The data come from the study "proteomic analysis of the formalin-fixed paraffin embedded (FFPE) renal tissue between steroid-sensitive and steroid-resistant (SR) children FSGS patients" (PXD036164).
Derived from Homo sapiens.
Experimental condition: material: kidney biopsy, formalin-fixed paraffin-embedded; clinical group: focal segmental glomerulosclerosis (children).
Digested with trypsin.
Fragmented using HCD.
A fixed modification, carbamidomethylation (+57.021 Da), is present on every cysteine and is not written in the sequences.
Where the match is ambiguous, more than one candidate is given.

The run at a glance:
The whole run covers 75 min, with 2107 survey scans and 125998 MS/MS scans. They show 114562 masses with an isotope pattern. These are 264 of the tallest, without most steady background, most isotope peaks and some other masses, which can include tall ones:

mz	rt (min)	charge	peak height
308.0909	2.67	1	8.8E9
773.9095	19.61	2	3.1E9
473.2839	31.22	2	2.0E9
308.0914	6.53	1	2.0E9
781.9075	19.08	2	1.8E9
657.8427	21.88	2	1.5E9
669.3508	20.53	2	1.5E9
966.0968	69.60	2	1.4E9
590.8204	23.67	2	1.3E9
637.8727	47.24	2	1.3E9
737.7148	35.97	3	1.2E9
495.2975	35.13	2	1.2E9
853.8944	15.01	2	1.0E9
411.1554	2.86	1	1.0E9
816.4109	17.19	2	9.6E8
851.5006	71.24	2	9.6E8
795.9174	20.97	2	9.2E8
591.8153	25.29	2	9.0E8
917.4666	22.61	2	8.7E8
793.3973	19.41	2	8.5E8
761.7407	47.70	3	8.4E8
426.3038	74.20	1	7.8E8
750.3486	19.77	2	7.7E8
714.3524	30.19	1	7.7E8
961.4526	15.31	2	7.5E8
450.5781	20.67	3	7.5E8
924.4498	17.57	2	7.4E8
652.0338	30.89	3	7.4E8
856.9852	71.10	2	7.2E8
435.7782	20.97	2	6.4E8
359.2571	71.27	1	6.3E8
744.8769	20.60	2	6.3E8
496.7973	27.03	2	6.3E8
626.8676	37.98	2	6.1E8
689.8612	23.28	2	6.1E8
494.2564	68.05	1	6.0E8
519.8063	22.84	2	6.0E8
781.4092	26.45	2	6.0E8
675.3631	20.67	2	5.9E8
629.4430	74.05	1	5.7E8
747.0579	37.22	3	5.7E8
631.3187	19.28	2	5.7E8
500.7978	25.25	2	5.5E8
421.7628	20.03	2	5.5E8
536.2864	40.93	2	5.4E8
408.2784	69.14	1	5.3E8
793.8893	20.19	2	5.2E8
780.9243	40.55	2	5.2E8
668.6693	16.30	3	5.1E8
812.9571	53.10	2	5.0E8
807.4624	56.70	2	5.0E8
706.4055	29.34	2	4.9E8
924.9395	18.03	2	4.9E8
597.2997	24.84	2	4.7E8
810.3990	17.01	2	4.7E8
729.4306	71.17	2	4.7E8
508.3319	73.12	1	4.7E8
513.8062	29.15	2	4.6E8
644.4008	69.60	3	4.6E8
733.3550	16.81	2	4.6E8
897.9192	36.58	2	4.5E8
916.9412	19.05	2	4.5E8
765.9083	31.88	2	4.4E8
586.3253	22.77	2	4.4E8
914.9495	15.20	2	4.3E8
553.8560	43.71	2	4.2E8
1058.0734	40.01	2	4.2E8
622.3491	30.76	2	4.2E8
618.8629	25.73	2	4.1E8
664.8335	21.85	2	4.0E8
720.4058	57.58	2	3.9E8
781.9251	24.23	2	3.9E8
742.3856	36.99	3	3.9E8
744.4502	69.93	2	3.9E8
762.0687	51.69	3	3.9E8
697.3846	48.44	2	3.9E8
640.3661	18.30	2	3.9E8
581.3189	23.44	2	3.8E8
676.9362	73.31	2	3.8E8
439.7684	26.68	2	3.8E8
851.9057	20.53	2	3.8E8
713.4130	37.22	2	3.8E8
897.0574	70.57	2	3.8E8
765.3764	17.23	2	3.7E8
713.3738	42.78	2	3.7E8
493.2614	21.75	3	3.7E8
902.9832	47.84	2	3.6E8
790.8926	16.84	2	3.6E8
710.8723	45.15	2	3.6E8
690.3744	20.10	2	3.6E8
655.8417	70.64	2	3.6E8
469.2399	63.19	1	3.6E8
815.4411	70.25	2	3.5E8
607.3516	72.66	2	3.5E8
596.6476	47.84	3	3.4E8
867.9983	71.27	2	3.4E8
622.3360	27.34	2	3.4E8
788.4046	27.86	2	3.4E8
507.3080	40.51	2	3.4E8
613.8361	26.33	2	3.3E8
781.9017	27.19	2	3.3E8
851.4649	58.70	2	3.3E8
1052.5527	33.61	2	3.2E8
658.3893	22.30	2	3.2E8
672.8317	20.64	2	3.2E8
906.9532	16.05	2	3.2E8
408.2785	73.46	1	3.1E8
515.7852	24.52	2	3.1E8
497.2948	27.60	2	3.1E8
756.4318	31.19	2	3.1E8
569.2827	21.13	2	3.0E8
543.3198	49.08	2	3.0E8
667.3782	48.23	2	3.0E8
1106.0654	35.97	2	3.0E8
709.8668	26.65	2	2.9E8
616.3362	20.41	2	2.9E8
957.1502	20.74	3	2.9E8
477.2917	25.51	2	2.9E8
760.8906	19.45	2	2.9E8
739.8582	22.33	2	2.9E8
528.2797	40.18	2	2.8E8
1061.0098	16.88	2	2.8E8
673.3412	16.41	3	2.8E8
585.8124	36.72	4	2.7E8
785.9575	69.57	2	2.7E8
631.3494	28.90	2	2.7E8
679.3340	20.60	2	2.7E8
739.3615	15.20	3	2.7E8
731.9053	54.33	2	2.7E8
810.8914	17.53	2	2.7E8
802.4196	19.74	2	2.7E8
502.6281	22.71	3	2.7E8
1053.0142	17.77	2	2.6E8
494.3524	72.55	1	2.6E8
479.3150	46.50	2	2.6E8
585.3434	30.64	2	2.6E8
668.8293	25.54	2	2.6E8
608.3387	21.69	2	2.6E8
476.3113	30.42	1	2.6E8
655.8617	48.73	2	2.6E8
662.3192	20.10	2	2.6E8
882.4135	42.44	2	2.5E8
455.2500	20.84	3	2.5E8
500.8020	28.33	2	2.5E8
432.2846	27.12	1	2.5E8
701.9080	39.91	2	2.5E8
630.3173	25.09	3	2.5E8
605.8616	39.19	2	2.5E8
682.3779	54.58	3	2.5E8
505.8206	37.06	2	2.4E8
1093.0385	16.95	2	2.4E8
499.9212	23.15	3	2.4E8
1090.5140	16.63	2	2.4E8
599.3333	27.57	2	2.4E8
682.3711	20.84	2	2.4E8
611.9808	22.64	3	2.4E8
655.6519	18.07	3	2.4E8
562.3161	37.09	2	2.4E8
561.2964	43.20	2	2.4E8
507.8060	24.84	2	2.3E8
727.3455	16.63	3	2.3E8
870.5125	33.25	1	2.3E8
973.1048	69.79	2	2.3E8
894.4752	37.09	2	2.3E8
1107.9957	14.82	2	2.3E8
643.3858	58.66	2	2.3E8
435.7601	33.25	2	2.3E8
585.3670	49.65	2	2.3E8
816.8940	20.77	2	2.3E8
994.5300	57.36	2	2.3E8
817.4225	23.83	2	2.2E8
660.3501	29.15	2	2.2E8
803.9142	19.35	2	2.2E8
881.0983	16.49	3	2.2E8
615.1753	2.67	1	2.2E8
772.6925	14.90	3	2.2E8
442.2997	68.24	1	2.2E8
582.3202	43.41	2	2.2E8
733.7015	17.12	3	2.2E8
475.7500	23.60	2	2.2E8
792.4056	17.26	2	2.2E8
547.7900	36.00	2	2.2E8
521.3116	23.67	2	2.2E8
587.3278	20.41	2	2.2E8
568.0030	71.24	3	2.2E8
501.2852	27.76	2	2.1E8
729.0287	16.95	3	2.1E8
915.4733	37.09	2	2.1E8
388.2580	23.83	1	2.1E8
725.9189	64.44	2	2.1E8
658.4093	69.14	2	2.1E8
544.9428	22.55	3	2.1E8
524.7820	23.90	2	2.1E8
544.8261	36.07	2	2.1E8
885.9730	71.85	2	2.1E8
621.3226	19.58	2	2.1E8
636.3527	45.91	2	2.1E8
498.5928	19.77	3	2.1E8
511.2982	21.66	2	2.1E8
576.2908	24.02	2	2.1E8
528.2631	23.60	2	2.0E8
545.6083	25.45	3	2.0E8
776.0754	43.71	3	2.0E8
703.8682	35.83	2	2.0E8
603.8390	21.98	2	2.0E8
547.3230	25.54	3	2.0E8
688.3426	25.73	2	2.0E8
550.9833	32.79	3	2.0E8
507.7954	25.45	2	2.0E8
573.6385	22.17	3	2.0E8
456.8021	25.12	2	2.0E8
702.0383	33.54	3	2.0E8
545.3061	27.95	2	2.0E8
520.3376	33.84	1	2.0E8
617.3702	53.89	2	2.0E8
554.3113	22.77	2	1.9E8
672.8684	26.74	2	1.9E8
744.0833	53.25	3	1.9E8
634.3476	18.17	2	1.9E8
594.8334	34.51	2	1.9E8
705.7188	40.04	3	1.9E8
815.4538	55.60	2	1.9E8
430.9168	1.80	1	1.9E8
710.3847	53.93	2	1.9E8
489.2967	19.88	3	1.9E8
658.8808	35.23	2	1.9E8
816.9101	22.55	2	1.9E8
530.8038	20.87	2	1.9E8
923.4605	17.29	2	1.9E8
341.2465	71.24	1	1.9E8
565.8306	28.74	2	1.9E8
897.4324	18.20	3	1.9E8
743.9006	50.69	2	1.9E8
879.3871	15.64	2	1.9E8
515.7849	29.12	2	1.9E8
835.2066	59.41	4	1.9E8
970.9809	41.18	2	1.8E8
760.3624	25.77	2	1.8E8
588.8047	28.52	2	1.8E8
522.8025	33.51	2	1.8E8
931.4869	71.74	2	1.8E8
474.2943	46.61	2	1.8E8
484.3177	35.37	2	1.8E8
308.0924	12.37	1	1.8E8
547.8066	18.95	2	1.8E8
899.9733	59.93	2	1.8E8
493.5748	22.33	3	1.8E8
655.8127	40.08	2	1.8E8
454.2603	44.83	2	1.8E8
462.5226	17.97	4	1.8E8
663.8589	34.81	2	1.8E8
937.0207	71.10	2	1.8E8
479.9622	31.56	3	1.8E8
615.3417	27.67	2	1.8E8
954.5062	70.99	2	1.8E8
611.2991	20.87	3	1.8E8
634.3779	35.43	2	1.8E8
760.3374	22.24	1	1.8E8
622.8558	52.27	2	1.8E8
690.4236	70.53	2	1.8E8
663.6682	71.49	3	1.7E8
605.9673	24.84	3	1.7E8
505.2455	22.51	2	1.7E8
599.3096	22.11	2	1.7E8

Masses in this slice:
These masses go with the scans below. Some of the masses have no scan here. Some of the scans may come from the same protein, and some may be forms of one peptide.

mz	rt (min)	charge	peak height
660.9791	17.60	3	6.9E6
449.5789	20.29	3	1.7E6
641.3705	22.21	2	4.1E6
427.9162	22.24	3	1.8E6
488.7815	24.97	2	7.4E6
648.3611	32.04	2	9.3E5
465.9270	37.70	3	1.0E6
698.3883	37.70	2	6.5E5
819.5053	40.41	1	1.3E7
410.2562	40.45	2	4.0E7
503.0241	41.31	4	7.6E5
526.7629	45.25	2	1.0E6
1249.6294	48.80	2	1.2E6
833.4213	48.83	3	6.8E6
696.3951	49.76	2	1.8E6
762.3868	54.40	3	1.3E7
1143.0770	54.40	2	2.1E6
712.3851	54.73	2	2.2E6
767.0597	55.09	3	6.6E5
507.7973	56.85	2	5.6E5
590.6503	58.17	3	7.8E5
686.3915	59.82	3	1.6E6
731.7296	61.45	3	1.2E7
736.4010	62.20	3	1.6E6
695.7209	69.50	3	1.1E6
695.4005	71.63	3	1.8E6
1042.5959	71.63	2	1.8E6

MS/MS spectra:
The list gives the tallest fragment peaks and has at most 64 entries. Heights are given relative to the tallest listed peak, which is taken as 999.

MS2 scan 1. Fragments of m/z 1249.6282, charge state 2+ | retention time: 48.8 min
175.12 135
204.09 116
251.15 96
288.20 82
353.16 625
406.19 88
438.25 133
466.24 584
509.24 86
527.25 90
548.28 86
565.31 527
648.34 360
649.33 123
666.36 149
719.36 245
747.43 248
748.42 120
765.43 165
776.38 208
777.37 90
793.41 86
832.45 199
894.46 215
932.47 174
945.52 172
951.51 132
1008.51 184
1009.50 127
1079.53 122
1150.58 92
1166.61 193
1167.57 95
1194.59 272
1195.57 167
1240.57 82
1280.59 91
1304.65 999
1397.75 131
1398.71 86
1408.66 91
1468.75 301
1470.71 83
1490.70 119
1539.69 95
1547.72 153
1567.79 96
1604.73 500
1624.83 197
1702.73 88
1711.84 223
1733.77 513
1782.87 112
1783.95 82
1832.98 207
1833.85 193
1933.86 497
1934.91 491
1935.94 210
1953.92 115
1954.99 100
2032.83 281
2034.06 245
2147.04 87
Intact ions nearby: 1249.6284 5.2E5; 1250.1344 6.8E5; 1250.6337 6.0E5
Best match: TNHLVTVEGGWPQFGVGAEICAR [0.99]
Source protein: Pyruvate dehydrogenase E1 component subunit beta, mitochondrial (PDHB, P11177)
Fragment assignments: 175.12: y1+, 251.15: int. HL, 353.16: b3+, 406.19: y3+, 438.25: a4+, 466.24: b4+, 548.28: b5-NH3+, 565.31: b5+, 648.34: b6-H2O+, 649.33: b6-NH3+, 666.36: b6+, 719.36: y6+, 747.43: b7-H2O+, 765.43: b7+, 776.38: y7+, 894.46: b8+, 932.47: y9+, 951.51: b9+, 1008.51: b10+, 1079.53: y10+, 1166.61: a11+, 1194.59: b11+, 1304.65: y12+, 1490.70: y13+, 1547.72: y14+

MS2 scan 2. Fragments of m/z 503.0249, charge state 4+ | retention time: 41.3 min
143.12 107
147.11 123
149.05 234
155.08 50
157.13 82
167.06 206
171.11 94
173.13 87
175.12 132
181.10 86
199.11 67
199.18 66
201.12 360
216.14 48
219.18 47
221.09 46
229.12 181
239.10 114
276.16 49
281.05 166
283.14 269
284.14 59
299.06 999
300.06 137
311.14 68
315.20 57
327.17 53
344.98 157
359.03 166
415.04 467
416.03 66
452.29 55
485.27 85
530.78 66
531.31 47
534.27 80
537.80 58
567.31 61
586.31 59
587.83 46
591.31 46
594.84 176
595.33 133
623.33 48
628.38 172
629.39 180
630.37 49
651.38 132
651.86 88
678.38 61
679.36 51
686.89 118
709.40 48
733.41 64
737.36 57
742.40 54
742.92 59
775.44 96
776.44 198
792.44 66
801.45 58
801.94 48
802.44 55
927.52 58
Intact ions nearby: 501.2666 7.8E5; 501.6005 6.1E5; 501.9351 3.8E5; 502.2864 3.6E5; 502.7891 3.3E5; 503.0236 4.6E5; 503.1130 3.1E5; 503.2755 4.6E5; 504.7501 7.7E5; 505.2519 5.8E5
Best match: YFPTQALNFAFK[+14.0157]DK[+14.0157]YK [0.75] / something else [0.25]
Source protein: ADP/ATP translocase 2 (SLC25A5, P05141) (or a close relative), if the peptide is right
Fragment assignments: 147.11: y1+, 283.14: a2+, 311.14: b2+, 452.29: y3+, 537.80: y8++, 567.31: y4+, 586.31: y9-NH3++, 594.84: y9++, 651.38: y10++, 678.38: y11-NH3++, 686.89: y11++, 742.40: y12-NH3++, 792.44: y13-H2O++, 801.45: y13++, 927.52: y7+

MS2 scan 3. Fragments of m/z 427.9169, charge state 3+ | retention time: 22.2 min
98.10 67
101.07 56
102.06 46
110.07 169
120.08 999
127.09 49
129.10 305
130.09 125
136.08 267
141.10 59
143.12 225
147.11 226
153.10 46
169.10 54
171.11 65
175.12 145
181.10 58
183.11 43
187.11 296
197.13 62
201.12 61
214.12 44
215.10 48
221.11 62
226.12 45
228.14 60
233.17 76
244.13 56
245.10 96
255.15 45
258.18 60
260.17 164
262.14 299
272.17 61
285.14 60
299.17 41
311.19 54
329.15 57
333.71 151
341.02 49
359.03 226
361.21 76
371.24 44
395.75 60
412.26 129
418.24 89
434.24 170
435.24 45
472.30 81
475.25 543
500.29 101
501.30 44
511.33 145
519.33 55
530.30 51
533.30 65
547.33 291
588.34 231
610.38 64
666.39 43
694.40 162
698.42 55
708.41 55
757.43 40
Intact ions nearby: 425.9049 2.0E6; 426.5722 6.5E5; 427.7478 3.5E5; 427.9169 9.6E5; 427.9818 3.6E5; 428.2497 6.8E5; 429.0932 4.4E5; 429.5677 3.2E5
Best match: YK[+14.0157]QIFLGGVDK [0.85] / something else [0.15]
Source protein: ADP/ATP translocase 2 (SLC25A5, P05141) (or a close relative)
Fragment assignments: 101.07: imm Q, 120.08: imm F, 129.10: y1-H2O+, 130.09: y1-NH3+, 136.08: imm Y, 143.12: int. LG-CO, 147.11: y1+, 171.11: int. LG, 187.11: int. VD-CO, 214.12: int. GGV, 215.10: int. VD, 228.14: int. LGG, 244.13: y2-H2O+, 262.14: y2+, 329.15: int. GGVD, 361.21: y3+, 418.24: y4+, 434.24: b3+, 475.25: y5+, 519.33: a4+, 530.30: b4-NH3+, 547.33: b4+, 588.34: y6+, 694.40: b5+

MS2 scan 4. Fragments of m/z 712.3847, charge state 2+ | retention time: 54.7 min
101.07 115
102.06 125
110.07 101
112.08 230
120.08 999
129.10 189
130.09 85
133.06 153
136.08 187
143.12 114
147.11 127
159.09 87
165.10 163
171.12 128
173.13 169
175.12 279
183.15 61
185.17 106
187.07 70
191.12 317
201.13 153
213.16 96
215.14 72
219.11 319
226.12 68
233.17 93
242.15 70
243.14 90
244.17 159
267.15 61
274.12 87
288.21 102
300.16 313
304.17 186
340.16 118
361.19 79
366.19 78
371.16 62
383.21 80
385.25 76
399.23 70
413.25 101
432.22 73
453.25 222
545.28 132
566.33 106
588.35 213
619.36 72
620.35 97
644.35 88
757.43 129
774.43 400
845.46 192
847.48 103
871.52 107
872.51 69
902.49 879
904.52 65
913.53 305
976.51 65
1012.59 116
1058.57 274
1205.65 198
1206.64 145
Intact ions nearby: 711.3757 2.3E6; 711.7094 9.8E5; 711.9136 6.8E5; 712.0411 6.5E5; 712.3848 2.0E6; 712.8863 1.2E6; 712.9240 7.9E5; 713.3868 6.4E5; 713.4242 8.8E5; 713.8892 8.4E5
Best match: AFFK[+27.9949]GAWSNVLR [0.90]
Source protein: ADP/ATP translocase 2 (SLC25A5, P05141) (or a close relative)
Fragment assignments: 120.08: imm F, 159.09: imm W, 175.12: y1+, 185.17: int. VL-CO, 191.12: a2+, 213.16: int. VL, 219.11: b2+, 288.21: y2+, 304.17: int. FK[+27.9949], 588.35: y5+, 774.43: y6+, 845.46: y7+, 902.49: y8+, 1058.57: y9+, 1205.65: y10+

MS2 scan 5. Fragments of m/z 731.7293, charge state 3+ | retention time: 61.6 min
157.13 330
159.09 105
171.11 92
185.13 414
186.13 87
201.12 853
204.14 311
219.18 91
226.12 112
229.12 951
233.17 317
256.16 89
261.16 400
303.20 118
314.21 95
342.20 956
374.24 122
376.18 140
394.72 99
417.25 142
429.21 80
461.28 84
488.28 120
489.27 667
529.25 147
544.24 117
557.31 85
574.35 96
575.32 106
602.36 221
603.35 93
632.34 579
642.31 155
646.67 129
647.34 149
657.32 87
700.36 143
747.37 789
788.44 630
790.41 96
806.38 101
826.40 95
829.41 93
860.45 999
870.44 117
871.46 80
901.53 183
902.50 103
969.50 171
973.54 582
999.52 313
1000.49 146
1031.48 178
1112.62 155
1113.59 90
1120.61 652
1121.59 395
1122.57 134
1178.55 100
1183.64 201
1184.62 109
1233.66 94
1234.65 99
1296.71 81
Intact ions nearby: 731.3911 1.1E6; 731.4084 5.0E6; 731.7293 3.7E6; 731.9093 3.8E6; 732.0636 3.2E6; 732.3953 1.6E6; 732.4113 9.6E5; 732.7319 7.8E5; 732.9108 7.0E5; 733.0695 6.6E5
Best match: ALAPTWEQLALGLEHSETVK [0.90]
Source protein: Thioredoxin domain-containing protein 5 (TXNDC5, Q8NBS9)
Fragment assignments: 157.13: a2+, 159.09: imm W, 185.13: b2+, 256.16: b3+, 646.67: y17+++, 700.36: y6+, 829.41: y7+, 870.44: y15++, 969.50: y17++, 999.52: y9+, 1112.62: y10+, 1183.64: y11+, 1233.66: b12-H2O+, 1234.65: b12-NH3+, 1296.71: y12+
Looks chimeric with: DIIFLLDGSANVGK (2+), giving 204.14: y2+, 229.12: b2+, 303.20: y3+, 342.20: b3+, 417.25: y4+, 489.27: b4+, 575.32: y6+, 602.36: b5+, 632.34: y7+, 747.37: y8+, 860.45: y9+, 973.54: y10+

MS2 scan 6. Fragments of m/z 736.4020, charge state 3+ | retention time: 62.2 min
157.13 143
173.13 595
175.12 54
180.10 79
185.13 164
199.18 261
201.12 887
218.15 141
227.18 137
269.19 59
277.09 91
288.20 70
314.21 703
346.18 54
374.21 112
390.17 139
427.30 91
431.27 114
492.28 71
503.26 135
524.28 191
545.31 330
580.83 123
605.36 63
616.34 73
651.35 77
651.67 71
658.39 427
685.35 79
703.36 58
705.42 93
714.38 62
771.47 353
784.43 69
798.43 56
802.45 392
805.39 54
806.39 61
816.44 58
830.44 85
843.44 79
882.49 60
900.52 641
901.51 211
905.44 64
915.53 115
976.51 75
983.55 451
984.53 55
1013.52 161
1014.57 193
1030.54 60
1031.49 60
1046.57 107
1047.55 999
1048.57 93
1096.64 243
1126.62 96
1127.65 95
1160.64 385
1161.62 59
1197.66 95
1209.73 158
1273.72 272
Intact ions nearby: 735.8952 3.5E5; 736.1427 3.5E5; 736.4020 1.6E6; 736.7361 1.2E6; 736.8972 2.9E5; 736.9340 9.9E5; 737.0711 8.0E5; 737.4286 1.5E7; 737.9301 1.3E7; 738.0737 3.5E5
Best match: ALAPTWEQLALGLEHSE[+14.0157]TVK [0.25] / ALAPTWEQLALGLEHSETVK[+14.0157] [0.05] / something else [0.70]
Source protein: Thioredoxin domain-containing protein 5 (TXNDC5, Q8NBS9), if the peptide is right
Fragment assignments for the leading candidate: 157.13: a2+, 185.13: b2+, 651.35: y17+++, 714.38: y6+, 784.43: y14++, 843.44: y7+, 976.51: y17++, 1013.52: y9+, 1126.62: y10+, 1197.66: y11+

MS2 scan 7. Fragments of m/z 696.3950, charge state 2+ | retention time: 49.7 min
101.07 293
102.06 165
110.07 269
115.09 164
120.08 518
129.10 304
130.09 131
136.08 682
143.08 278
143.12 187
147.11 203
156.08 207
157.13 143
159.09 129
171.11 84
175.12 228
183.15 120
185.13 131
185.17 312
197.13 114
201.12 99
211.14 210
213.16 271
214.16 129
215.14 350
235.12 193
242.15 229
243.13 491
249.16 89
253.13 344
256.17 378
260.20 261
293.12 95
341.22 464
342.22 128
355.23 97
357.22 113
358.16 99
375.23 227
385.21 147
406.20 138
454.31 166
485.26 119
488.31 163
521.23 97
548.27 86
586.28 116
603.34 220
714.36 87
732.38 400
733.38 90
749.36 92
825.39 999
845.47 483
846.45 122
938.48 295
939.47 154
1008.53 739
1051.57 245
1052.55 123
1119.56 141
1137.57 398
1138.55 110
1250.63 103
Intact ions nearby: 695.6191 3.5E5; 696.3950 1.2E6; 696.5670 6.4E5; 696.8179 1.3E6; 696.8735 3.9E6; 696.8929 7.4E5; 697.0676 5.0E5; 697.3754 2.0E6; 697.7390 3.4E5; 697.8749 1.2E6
Best match: VLQIIPYEFNR [0.99]
Source protein: Receptor-type tyrosine-protein phosphatase alpha (PTPRA, P18433)
Fragment assignments: 101.07: imm Q, 102.06: imm E, 120.08: imm F, 136.08: imm Y, 175.12: y1+, 185.17: a2+, 213.16: b2+, 341.22: b3+, 454.31: b4+, 825.39: y6+, 938.48: y7+, 1051.57: y8+

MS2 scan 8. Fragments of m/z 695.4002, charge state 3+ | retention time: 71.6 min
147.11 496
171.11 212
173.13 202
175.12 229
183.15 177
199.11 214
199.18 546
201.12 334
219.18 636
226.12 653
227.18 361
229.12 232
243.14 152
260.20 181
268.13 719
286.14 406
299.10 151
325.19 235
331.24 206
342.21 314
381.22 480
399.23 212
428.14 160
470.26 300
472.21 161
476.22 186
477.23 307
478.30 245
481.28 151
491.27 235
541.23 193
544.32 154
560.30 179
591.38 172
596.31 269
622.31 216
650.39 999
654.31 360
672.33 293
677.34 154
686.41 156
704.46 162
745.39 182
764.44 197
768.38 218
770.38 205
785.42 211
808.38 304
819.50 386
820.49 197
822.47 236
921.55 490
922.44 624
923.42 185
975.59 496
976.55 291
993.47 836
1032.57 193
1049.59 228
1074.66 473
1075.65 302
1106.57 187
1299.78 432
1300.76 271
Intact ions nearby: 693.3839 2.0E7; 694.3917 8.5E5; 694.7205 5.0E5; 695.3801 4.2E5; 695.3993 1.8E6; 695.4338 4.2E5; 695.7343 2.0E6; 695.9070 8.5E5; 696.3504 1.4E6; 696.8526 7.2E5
Best match: ILEDNSIPQVK[+27.9949]DIIFAIK [0.90]
Source protein: Pyruvate dehydrogenase E1 component subunit beta, mitochondrial (PDHB, P11177)
Fragment assignments: 147.11: y1+, 199.18: a2+, 227.18: b2+, 260.20: y2+, 325.19: int. PQV, 331.24: y3+, 342.21: int. DII, 478.30: y4+, 481.28: int. PQVK[+27.9949], 591.38: y5+, 596.31: int. PQVK[+27.9949]D, 650.39: y11++, 654.31: b6-H2O+, 672.33: b6+, 768.38: b7-NH3+, 785.42: b7+, 819.50: y7+, 975.59: y8+, 1074.66: y9+, 1299.78: y11+

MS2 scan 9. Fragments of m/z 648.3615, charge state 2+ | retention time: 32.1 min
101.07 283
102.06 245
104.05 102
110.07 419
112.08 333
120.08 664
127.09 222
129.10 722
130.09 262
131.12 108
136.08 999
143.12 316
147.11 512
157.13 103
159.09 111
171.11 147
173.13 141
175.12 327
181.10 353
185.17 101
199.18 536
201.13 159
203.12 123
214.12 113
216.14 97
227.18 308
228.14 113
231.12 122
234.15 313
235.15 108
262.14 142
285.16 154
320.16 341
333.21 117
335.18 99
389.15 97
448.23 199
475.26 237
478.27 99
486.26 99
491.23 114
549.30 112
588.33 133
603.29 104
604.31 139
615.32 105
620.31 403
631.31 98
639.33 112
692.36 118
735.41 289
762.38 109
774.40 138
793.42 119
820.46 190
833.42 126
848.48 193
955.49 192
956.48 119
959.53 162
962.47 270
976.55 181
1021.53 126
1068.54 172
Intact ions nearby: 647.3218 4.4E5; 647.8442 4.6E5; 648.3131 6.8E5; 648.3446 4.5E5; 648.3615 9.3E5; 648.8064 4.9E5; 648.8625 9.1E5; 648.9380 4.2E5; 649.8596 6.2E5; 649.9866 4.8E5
Relative to scan 3, the neutral mass is about 13.98 Da heavier. The peaks in common include scan 3's y1+, y2+, y5+ and y6+. Moved by the same mass: that scan's b3+ to 448.23.
Best match: [+27.9949]-YKQIFLGGVDK [0.55] / YK[+27.9949]QIFLGGVDK [0.35]
Source protein: ADP/ATP translocase 2 (SLC25A5, P05141) (or a close relative)
Fragment assignments for the leading candidate: 101.07: imm Q, 120.08: imm F, 129.10: y1-H2O+, 130.09: y1-NH3+, 136.08: imm Y, 147.11: y1+, 214.12: int. GGV, 228.14: int. LGG, 262.14: y2+, 320.16: b2+, 448.23: b3+, 475.26: y5+, 588.33: y6+, 735.41: y7+, 848.48: y8+, 959.53: y9-NH3+, 976.55: y9+

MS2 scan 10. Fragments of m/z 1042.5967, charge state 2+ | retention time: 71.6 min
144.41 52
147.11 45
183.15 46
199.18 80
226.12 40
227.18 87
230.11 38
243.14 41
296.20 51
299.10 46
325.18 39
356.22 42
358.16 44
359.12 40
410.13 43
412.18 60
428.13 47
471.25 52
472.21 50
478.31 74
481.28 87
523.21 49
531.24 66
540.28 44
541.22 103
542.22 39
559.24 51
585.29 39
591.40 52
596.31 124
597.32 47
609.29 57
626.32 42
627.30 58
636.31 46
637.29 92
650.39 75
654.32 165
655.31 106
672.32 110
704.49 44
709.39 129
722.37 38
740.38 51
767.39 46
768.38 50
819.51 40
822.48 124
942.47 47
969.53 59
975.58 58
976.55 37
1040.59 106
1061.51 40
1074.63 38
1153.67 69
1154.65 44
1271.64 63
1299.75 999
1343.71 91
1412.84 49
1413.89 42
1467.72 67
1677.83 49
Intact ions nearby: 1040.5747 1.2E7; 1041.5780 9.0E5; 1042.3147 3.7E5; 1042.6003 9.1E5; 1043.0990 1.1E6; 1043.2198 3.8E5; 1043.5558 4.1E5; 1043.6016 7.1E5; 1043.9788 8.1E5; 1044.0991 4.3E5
The same neutral mass as scan 8, in a different charge state and at about the same time. Shared peaks include that scan's b2+, b6+, y1+, y4+, y7+, y8+, y11+ and y11++.
Best match: ILEDNSIPQVK[+27.9949]DIIFAIK [0.90]
Source protein: Pyruvate dehydrogenase E1 component subunit beta, mitochondrial (PDHB, P11177)
Fragment assignments: 147.11: y1+, 199.18: a2+, 226.12: int. PQ, 227.18: b2+, 356.22: b3+, 471.25: b4+, 478.31: y4+, 481.28: int. PQVK[+27.9949], 585.29: b5+, 591.40: y5+, 596.31: int. PQVK[+27.9949]D, 650.39: y11++, 654.32: b6-H2O+, 655.31: b6-NH3+, 672.32: b6+, 704.49: y6+, 709.39: int. PQVK[+27.9949]DI, 767.39: b7-H2O+, 768.38: b7-NH3+, 819.51: y7+, 969.53: b17++, 975.58: y8+, 1299.75: y11+, 1412.84: y12+

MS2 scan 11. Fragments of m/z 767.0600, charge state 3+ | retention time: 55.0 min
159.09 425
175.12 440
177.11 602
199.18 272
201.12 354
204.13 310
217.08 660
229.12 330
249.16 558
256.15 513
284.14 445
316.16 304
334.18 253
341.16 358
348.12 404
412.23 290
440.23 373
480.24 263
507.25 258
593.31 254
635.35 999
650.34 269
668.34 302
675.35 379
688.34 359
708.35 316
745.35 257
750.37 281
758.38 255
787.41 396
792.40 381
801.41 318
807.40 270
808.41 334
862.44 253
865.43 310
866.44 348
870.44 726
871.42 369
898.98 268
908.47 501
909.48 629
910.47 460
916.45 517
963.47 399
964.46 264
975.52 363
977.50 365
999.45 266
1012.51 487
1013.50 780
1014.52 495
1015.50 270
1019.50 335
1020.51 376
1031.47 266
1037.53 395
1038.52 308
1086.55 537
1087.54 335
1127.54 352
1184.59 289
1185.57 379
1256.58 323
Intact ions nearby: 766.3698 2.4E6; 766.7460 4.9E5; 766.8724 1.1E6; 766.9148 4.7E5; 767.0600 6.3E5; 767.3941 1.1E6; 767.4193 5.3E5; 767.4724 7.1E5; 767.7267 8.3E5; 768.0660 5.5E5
Best match: unassigned

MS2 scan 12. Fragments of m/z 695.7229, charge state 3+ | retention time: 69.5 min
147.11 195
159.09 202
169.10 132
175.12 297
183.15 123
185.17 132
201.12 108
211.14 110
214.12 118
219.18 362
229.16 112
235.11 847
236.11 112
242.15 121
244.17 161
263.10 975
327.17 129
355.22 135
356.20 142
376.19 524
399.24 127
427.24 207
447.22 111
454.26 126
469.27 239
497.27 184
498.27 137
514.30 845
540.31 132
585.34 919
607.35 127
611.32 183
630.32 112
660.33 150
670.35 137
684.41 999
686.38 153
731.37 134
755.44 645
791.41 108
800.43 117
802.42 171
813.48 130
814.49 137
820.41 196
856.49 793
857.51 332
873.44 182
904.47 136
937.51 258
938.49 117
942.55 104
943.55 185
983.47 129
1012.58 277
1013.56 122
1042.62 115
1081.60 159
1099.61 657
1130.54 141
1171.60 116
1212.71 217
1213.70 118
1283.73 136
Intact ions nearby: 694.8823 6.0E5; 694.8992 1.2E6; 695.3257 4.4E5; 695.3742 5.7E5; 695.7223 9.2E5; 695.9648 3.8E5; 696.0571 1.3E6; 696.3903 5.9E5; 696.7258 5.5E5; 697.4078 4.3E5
Best match: DFLAGGVAAAISK[+27.9949]TAVAPIER [0.90]
Source protein: ADP/ATP translocase 2 (SLC25A5, P05141)
Fragment assignments: 169.10: int. AP, 175.12: y1+, 183.15: int. PI-CO, 201.12: int. IS, 211.14: int. PI, 214.12: int. GGV, 235.11: a2+, 236.11: a2+ M+1, 242.15: int. LAG, 263.10: b2+, 376.19: b3+, 399.24: y3-H2O+, 447.22: b4+, 497.27: y4-NH3+, 514.30: y4+, 585.34: y5+, 660.33: b7+, 684.41: y6+, 731.37: b8+, 755.44: y7+, 802.42: b9+, 856.49: y8+, 873.44: b10+, 1012.58: y9+, 1081.60: y10-H2O+, 1099.61: y10+, 1212.71: y11+, 1283.73: y12+

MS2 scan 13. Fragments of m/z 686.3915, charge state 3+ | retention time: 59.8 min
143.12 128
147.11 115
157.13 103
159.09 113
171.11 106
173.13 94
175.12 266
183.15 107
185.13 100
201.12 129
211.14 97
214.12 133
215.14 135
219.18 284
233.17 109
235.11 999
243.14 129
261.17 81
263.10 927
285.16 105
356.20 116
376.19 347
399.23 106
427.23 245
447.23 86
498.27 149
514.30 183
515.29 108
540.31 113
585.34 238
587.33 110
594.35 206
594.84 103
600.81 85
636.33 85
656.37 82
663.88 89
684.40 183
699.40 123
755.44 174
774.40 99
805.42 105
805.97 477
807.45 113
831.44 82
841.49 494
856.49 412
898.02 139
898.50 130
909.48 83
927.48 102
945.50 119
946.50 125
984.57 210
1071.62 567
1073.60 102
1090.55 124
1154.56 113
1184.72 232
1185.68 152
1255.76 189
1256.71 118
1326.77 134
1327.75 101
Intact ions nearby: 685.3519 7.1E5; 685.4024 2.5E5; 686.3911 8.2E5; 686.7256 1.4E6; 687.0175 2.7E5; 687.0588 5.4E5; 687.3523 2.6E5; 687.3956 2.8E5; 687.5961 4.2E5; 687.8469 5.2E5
Against scan 12, the neutral mass is about 27.99 Da lighter. The peaks in common include that scan's b2+, b3+, y1+, y4+, y5+, y6+, y7+ and y8+. Shifted by that mass: that scan's y9+ to 984.57, y10+ to 1071.62, y11+ to 1184.72.
Best match: DFLAGGVAAAISKTAVAPIER [0.99]
Source protein: ADP/ATP translocase 2 (SLC25A5, P05141)
Fragment assignments: 143.12: int. VA-CO, 157.13: int. LA-CO, 171.11: int. VA, 173.13: int. IS-CO, 175.12: y1+, 183.15: int. PI-CO, 185.13: int. LA, 201.12: int. IS, 211.14: int. PI, 214.12: int. GGV, 235.11: a2+, 263.10: b2+, 285.16: int. AGGV, 376.19: b3+, 399.23: y3-H2O+, 447.23: b4+, 514.30: y4+, 585.34: y5+, 663.88: y13++, 684.40: y6+, 699.40: y14++, 755.44: y7+, 805.97: y17++, 841.49: y18++, 856.49: y8+, 898.02: y19++, 984.57: y9+, 1071.62: y10+, 1184.72: y11+, 1326.77: y13+

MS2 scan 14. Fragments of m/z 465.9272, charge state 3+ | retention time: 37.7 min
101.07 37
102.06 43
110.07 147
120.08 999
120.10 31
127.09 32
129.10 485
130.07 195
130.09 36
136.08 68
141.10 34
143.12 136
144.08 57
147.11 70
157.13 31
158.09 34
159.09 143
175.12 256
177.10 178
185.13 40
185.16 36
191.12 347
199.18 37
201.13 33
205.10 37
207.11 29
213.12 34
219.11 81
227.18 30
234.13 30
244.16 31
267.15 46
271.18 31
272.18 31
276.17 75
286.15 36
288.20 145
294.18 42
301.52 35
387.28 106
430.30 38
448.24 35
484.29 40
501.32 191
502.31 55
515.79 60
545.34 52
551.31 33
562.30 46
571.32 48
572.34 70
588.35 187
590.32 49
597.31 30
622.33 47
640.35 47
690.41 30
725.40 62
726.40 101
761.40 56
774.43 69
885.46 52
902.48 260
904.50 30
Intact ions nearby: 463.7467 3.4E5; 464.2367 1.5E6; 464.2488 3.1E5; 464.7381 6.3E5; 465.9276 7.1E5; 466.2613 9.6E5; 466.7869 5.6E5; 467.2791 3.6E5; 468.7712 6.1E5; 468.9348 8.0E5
Against scan 4, the neutral mass is about 28.00 Da lighter. Recurring here: scan 4's b2+, y1+, y2+, y5+, y6+ and y8+.
Best match: AFFKGAWSNVLR [0.99]
Source protein: ADP/ATP translocase 2 (SLC25A5, P05141) (or a close relative)
Fragment assignments: 120.08: imm F, 158.09: y1-NH3+, 159.09: imm W, 175.12: y1+, 191.12: a2+, 219.11: b2+, 267.15: b5-H2O++, 271.18: y2-NH3+, 276.17: int. FK, 288.20: y2+, 387.28: y3+, 484.29: y4-NH3+, 501.32: y4+, 515.79: y9++, 571.32: y5-NH3+, 588.35: y5+, 622.33: b6+, 774.43: y6+, 885.46: y8-NH3+, 902.48: y8+

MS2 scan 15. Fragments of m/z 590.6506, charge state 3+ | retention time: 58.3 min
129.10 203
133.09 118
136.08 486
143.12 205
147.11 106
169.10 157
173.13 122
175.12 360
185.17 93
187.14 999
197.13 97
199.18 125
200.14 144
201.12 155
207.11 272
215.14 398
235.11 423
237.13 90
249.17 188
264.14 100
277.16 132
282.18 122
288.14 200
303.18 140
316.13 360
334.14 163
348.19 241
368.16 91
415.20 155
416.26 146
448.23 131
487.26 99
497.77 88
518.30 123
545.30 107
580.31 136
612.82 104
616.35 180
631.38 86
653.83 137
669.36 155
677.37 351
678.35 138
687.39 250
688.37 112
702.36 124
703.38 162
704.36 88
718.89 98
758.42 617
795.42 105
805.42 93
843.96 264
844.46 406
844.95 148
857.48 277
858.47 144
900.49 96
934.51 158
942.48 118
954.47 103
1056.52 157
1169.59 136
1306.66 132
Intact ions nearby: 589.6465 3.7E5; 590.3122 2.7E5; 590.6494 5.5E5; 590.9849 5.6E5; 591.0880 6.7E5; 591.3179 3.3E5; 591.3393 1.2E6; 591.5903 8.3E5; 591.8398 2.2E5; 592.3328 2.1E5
Best match: [+27.9949]-FGTVLTEHVAAAELGAR [0.85] / something else [0.15]
Source protein: 5-hydroxymethyl-dUMP N-hydrolase (DNPH1, O43598)
Fragment assignments: 175.12: y1+, 303.18: y3+, 316.13: b3-H2O+, 334.14: b3+, 415.20: b4-H2O+, 416.26: y4+, 448.23: b8-H2O++, 497.77: y10++, 545.30: y5+, 612.82: y12++, 616.35: y6+, 669.36: y13++, 687.39: y7+, 718.89: y14++, 758.42: y8+, 857.48: y9+

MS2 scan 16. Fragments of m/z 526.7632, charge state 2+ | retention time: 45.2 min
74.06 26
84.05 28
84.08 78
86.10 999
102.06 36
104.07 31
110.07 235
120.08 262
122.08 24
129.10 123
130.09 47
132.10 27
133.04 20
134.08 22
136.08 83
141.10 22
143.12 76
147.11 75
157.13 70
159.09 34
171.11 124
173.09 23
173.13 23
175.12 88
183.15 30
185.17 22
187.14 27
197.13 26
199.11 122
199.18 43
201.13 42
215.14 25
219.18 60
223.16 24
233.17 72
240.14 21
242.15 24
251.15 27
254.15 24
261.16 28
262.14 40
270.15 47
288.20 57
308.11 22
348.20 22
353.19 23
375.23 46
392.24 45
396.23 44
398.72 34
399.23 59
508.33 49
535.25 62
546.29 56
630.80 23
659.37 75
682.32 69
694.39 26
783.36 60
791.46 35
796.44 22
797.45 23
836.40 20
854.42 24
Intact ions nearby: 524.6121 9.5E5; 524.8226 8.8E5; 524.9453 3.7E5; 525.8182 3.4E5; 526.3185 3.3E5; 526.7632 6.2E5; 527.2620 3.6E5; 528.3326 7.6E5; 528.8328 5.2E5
Best match: [+27.9949]-GLATFCLDK [0.85] / something else [0.15]
Source protein: Membrane-associated progesterone receptor component 1 (PGRMC1, O00264) (or a close relative)
Fragment assignments: 74.06: imm T, 84.08: imm K-NH3, 86.10: imm L/I, 120.08: imm F, 129.10: y1-H2O+, 130.09: y1-NH3+, 133.04: imm C(cam), 147.11: y1+, 171.11: a2+, 173.09: int. AT, 199.11: b2+, 242.15: a3+, 262.14: y2+, 270.15: b3+, 308.11: int. FC, 353.19: b4-H2O+, 375.23: y3+, 535.25: y4+, 682.32: y5+, 783.36: y6+, 836.40: y7-H2O+, 854.42: y7+

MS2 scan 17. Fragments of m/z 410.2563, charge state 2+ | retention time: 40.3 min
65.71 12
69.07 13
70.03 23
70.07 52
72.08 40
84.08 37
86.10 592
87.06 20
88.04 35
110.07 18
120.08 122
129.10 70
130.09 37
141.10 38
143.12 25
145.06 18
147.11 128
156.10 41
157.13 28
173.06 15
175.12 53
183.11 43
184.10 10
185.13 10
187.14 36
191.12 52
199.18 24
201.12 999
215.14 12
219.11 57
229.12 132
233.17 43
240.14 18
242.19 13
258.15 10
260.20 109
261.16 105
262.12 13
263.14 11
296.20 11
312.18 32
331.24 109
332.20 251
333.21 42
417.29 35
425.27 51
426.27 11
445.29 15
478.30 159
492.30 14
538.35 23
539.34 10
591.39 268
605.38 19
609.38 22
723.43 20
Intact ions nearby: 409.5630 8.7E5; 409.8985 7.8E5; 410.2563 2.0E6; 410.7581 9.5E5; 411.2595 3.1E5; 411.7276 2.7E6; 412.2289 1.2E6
Relative to scan 8, this peptide measures about 1264.68 Da lighter. Shared peaks include scan 8's y1+, y2+, y3+, y4+ and y5+.
Best match: DIIFAIK [0.95]
Source protein: Pyruvate dehydrogenase E1 component subunit beta, mitochondrial (PDHB, P11177) (or a close relative)
Fragment assignments: 84.08: imm K-NH3, 86.10: imm L/I, 88.04: a1+, 120.08: imm F, 129.10: y1-H2O+, 130.09: y1-NH3+, 147.11: y1+, 157.13: int. AI-CO, 185.13: int. AI, 191.12: int. FA-CO, 201.12: a2+, 219.11: int. FA, 229.12: b2+, 242.19: y2-H2O+, 260.20: y2+, 296.20: y5++, 331.24: y3+, 332.20: int. IFA, 445.29: int. IIFA, 478.30: y4+, 591.39: y5+

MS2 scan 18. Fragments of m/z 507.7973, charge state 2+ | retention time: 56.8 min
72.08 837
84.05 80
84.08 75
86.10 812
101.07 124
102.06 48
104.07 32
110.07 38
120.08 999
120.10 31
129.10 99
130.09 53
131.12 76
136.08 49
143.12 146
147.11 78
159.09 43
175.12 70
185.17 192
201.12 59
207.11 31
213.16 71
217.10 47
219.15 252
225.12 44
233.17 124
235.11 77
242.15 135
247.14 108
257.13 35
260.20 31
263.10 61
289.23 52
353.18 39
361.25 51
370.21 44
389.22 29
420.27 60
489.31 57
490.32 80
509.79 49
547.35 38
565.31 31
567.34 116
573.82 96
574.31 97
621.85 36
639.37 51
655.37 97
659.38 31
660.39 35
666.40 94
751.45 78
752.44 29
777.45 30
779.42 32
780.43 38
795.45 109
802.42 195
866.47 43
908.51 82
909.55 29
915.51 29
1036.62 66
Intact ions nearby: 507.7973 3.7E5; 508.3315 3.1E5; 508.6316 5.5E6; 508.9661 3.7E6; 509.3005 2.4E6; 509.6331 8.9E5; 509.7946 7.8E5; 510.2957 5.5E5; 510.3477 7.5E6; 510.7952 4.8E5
Best match: VLFGFLYR [0.95]
Source protein: NudC domain-containing protein 3 (NUDCD3, Q8IVD9)
Fragment assignments: 72.08: imm V, 86.10: imm L/I, 120.08: imm F, 136.08: imm Y, 175.12: y1+, 185.17: a2+, 213.16: b2+, 655.37: y5+, 659.38: b6-H2O+, 802.42: y6+, 915.51: y7+

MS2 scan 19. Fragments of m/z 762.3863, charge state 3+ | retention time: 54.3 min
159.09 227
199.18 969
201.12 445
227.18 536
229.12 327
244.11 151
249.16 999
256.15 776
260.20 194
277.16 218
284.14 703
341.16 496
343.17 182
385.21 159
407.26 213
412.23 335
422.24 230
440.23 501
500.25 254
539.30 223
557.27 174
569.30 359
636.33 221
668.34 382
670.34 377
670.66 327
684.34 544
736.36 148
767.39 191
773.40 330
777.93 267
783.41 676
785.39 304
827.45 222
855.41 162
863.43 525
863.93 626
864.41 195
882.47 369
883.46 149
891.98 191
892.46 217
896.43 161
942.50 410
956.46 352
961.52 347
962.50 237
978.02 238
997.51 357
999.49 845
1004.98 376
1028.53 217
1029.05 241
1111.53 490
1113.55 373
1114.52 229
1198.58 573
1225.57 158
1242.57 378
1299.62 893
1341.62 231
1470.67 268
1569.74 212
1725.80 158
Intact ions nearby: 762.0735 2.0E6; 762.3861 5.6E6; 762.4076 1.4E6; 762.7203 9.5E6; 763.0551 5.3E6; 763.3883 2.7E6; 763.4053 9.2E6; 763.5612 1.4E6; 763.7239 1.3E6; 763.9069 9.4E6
Best match: LYPWGVVEVENPEHNDFLK [0.99]
Source protein: Septin-2 (SEPTIN2, Q15019)
Fragment assignments: 159.09: imm W, 249.16: a2+, 260.20: y2+, 277.16: b2+, 341.16: int. PWG, 343.17: int. WGV, 385.21: int. GVVE, 407.26: y3+, 440.23: int. PWGV, 500.25: y8++, 539.30: int. PWGVV, 557.27: y9++, 636.33: y5+, 668.34: int. PWGVVE, 773.40: y6+, 785.39: y13++, 863.43: y15++, 863.93: y15++ M+1, 956.46: y16++, 999.49: y8+, 1004.98: y17++, 1113.55: y9+, 1242.57: y10+, 1341.62: y11+, 1470.67: y12+, 1569.74: y13+

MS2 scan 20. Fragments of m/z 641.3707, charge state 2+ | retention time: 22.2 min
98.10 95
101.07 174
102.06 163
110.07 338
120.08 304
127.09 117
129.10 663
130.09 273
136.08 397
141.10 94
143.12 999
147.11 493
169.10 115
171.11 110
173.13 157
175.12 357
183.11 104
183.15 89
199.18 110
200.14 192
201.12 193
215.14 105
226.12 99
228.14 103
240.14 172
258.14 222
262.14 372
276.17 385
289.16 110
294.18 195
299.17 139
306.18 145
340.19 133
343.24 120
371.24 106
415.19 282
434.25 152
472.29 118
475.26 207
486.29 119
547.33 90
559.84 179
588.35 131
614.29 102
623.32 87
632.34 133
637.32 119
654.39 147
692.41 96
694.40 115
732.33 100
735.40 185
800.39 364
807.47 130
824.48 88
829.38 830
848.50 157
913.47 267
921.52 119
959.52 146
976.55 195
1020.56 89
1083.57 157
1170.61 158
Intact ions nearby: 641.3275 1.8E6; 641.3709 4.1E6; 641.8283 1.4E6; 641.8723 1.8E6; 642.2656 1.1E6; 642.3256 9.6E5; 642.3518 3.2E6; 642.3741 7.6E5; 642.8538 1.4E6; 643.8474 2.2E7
The same neutral mass as scan 3, at another charge and at about the same time. Recurring here: scan 3's b3+, b4+, b5+, y1+, y2+, y5+ and y6+.
Best match: YK[+14.0157]QIFLGGVDK [0.90]
Source protein: ADP/ATP translocase 2 (SLC25A5, P05141) (or a close relative)
Fragment assignments: 101.07: imm Q, 120.08: imm F, 129.10: y1-H2O+, 130.09: y1-NH3+, 136.08: imm Y, 147.11: y1+, 228.14: int. LGG, 262.14: y2+, 289.16: b2-NH3+, 306.18: b2+, 434.25: b3+, 475.26: y5+, 547.33: b4+, 559.84: y10++, 588.35: y6+, 694.40: b5+, 735.40: y7+, 807.47: b6+, 848.50: y8+, 921.52: b8+, 959.52: y9-NH3+, 976.55: y9+

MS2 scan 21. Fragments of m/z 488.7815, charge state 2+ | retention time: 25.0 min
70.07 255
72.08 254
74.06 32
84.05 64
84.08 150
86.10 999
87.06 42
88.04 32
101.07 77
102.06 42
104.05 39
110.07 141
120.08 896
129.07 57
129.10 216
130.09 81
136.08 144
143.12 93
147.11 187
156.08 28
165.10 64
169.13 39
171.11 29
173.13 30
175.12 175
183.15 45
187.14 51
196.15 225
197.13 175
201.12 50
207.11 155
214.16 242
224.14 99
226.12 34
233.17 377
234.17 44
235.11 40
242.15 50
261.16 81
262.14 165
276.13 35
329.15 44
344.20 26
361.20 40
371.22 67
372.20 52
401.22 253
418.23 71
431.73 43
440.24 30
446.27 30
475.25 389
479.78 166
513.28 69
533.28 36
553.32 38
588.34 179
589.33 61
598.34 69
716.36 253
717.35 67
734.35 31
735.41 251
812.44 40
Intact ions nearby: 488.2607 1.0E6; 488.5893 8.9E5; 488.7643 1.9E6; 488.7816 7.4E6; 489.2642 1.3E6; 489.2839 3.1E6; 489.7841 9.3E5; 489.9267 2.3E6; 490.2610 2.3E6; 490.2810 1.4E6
Relative to scan 20, this peptide measures about 305.18 Da lighter. Shared peaks include that scan's y1+, y2+, y5+, y6+ and y7+. Moved by the same mass: scan 20's b4+ to 242.15 (b2+ here).
Best match: QIFLGGVDK [0.99]
Source protein: ADP/ATP translocase 2 (SLC25A5, P05141) (or a close relative)
Fragment assignments: 72.08: imm V, 84.05: imm Q-NH3, 84.08: imm K-NH3, 86.10: imm L/I, 88.04: imm D, 101.07: a1+, 120.08: imm F, 129.10: y1-H2O+, 130.09: y1-NH3+, 143.12: int. LG-CO, 147.11: y1+, 171.11: int. LG, 214.16: a2+, 224.14: b2-H2O+, 233.17: int. IF-CO, 242.15: b2+, 261.16: int. IF, 262.14: y2+, 329.15: int. GGVD, 361.20: y3+, 372.20: b3-NH3+, 418.23: y4+, 475.25: y5+, 479.78: parent-H2O++, 588.34: y6+, 598.34: b6-H2O+, 735.41: y7+, 812.44: b8-H2O+

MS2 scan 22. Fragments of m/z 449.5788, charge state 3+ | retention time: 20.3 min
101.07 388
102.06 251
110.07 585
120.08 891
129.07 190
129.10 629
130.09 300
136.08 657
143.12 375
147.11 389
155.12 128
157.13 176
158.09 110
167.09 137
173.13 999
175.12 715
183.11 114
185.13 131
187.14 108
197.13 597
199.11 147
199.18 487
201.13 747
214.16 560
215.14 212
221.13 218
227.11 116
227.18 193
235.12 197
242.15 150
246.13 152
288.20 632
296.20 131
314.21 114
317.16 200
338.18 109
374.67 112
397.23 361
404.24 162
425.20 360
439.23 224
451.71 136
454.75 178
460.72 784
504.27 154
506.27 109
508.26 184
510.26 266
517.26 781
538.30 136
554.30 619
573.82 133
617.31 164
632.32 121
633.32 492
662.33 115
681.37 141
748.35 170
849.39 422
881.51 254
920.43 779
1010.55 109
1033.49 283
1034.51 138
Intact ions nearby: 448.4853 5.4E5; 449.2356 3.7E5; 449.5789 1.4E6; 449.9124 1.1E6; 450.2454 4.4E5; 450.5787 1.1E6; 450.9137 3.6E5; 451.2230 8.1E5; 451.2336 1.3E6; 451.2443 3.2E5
Best match: TVLSGSIMQGTPR [0.90]
Source protein: Nuclear receptor corepressor 1 (NCOR1, O75376)
Fragment assignments: 101.07: imm Q, 158.09: y1-NH3+, 173.13: a2+, 175.12: y1+, 183.11: b2-H2O+, 201.13: b2+, 296.20: b3-H2O+, 314.21: b3+, 508.26: y10-H2O++, 517.26: y10++, 1033.49: y10+

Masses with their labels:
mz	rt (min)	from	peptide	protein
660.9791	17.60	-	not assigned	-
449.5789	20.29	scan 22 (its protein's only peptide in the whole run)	TVLSGSIMQGTPR	NCOR1 (rests on one peptide)
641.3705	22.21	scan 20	YK[+14.0157]QIFLGGVDK	SLC25A5 (or a close relative)
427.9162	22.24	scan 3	YK[+14.0157]QIFLGGVDK	SLC25A5 (or a close relative)
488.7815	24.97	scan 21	QIFLGGVDK	SLC25A5 (or a close relative)
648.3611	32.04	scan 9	[+27.9949]-YKQIFLGGVDK (site uncertain)	SLC25A5 (or a close relative)
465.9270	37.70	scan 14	AFFKGAWSNVLR	SLC25A5 (or a close relative)
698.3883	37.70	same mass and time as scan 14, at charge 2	AFFKGAWSNVLR	SLC25A5 (or a close relative)
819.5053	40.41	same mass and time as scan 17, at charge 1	DIIFAIK	PDHB (or a close relative)
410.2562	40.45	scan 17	DIIFAIK	PDHB (or a close relative)
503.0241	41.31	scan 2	YFPTQALNFAFK[+14.0157]DK[+14.0157]YK (uncertain)	SLC25A5 (or a close relative), if the peptide is right
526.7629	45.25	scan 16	[+27.9949]-GLATFCLDK	PGRMC1 (or a close relative)
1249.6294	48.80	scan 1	TNHLVTVEGGWPQFGVGAEICAR	PDHB
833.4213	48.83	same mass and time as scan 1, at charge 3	TNHLVTVEGGWPQFGVGAEICAR	PDHB
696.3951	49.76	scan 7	VLQIIPYEFNR	PTPRA
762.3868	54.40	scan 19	LYPWGVVEVENPEHNDFLK	SEPTIN2
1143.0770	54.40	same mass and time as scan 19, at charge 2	LYPWGVVEVENPEHNDFLK	SEPTIN2
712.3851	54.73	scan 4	AFFK[+27.9949]GAWSNVLR	SLC25A5 (or a close relative)
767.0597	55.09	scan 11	not assigned	-
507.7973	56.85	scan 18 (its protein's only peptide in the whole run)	VLFGFLYR	NUDCD3 (rests on one peptide)
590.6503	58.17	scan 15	[+27.9949]-FGTVLTEHVAAAELGAR	DNPH1
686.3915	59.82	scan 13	DFLAGGVAAAISKTAVAPIER	SLC25A5
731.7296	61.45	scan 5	ALAPTWEQLALGLEHSETVK	TXNDC5
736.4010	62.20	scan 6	ALAPTWEQLALGLEHSE[+14.0157]TVK (only a guess)	TXNDC5, if the peptide is right
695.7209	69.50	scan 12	DFLAGGVAAAISK[+27.9949]TAVAPIER	SLC25A5
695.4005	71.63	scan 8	ILEDNSIPQVK[+27.9949]DIIFAIK	PDHB
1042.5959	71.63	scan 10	ILEDNSIPQVK[+27.9949]DIIFAIK	PDHB

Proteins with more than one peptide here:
- Scans 1, 8, 10 and 17: 3 peptides of Pyruvate dehydrogenase E1 component subunit beta, mitochondrial (PDHB, P11177). These scans cover residues 286-308 and 337-354 of its 359 residues. 1 of the peptides could also come from a close relative.
- Scans 3, 4, 9, 12, 13, 14, 20 and 21: 4 peptides of ADP/ATP translocase 2 (SLC25A5, P05141). These scans cover residues 11-31, 95-105 and 269-280 of its 298 residues. 3 of the peptides could also come from a close relative. Scan 2 may belong here too.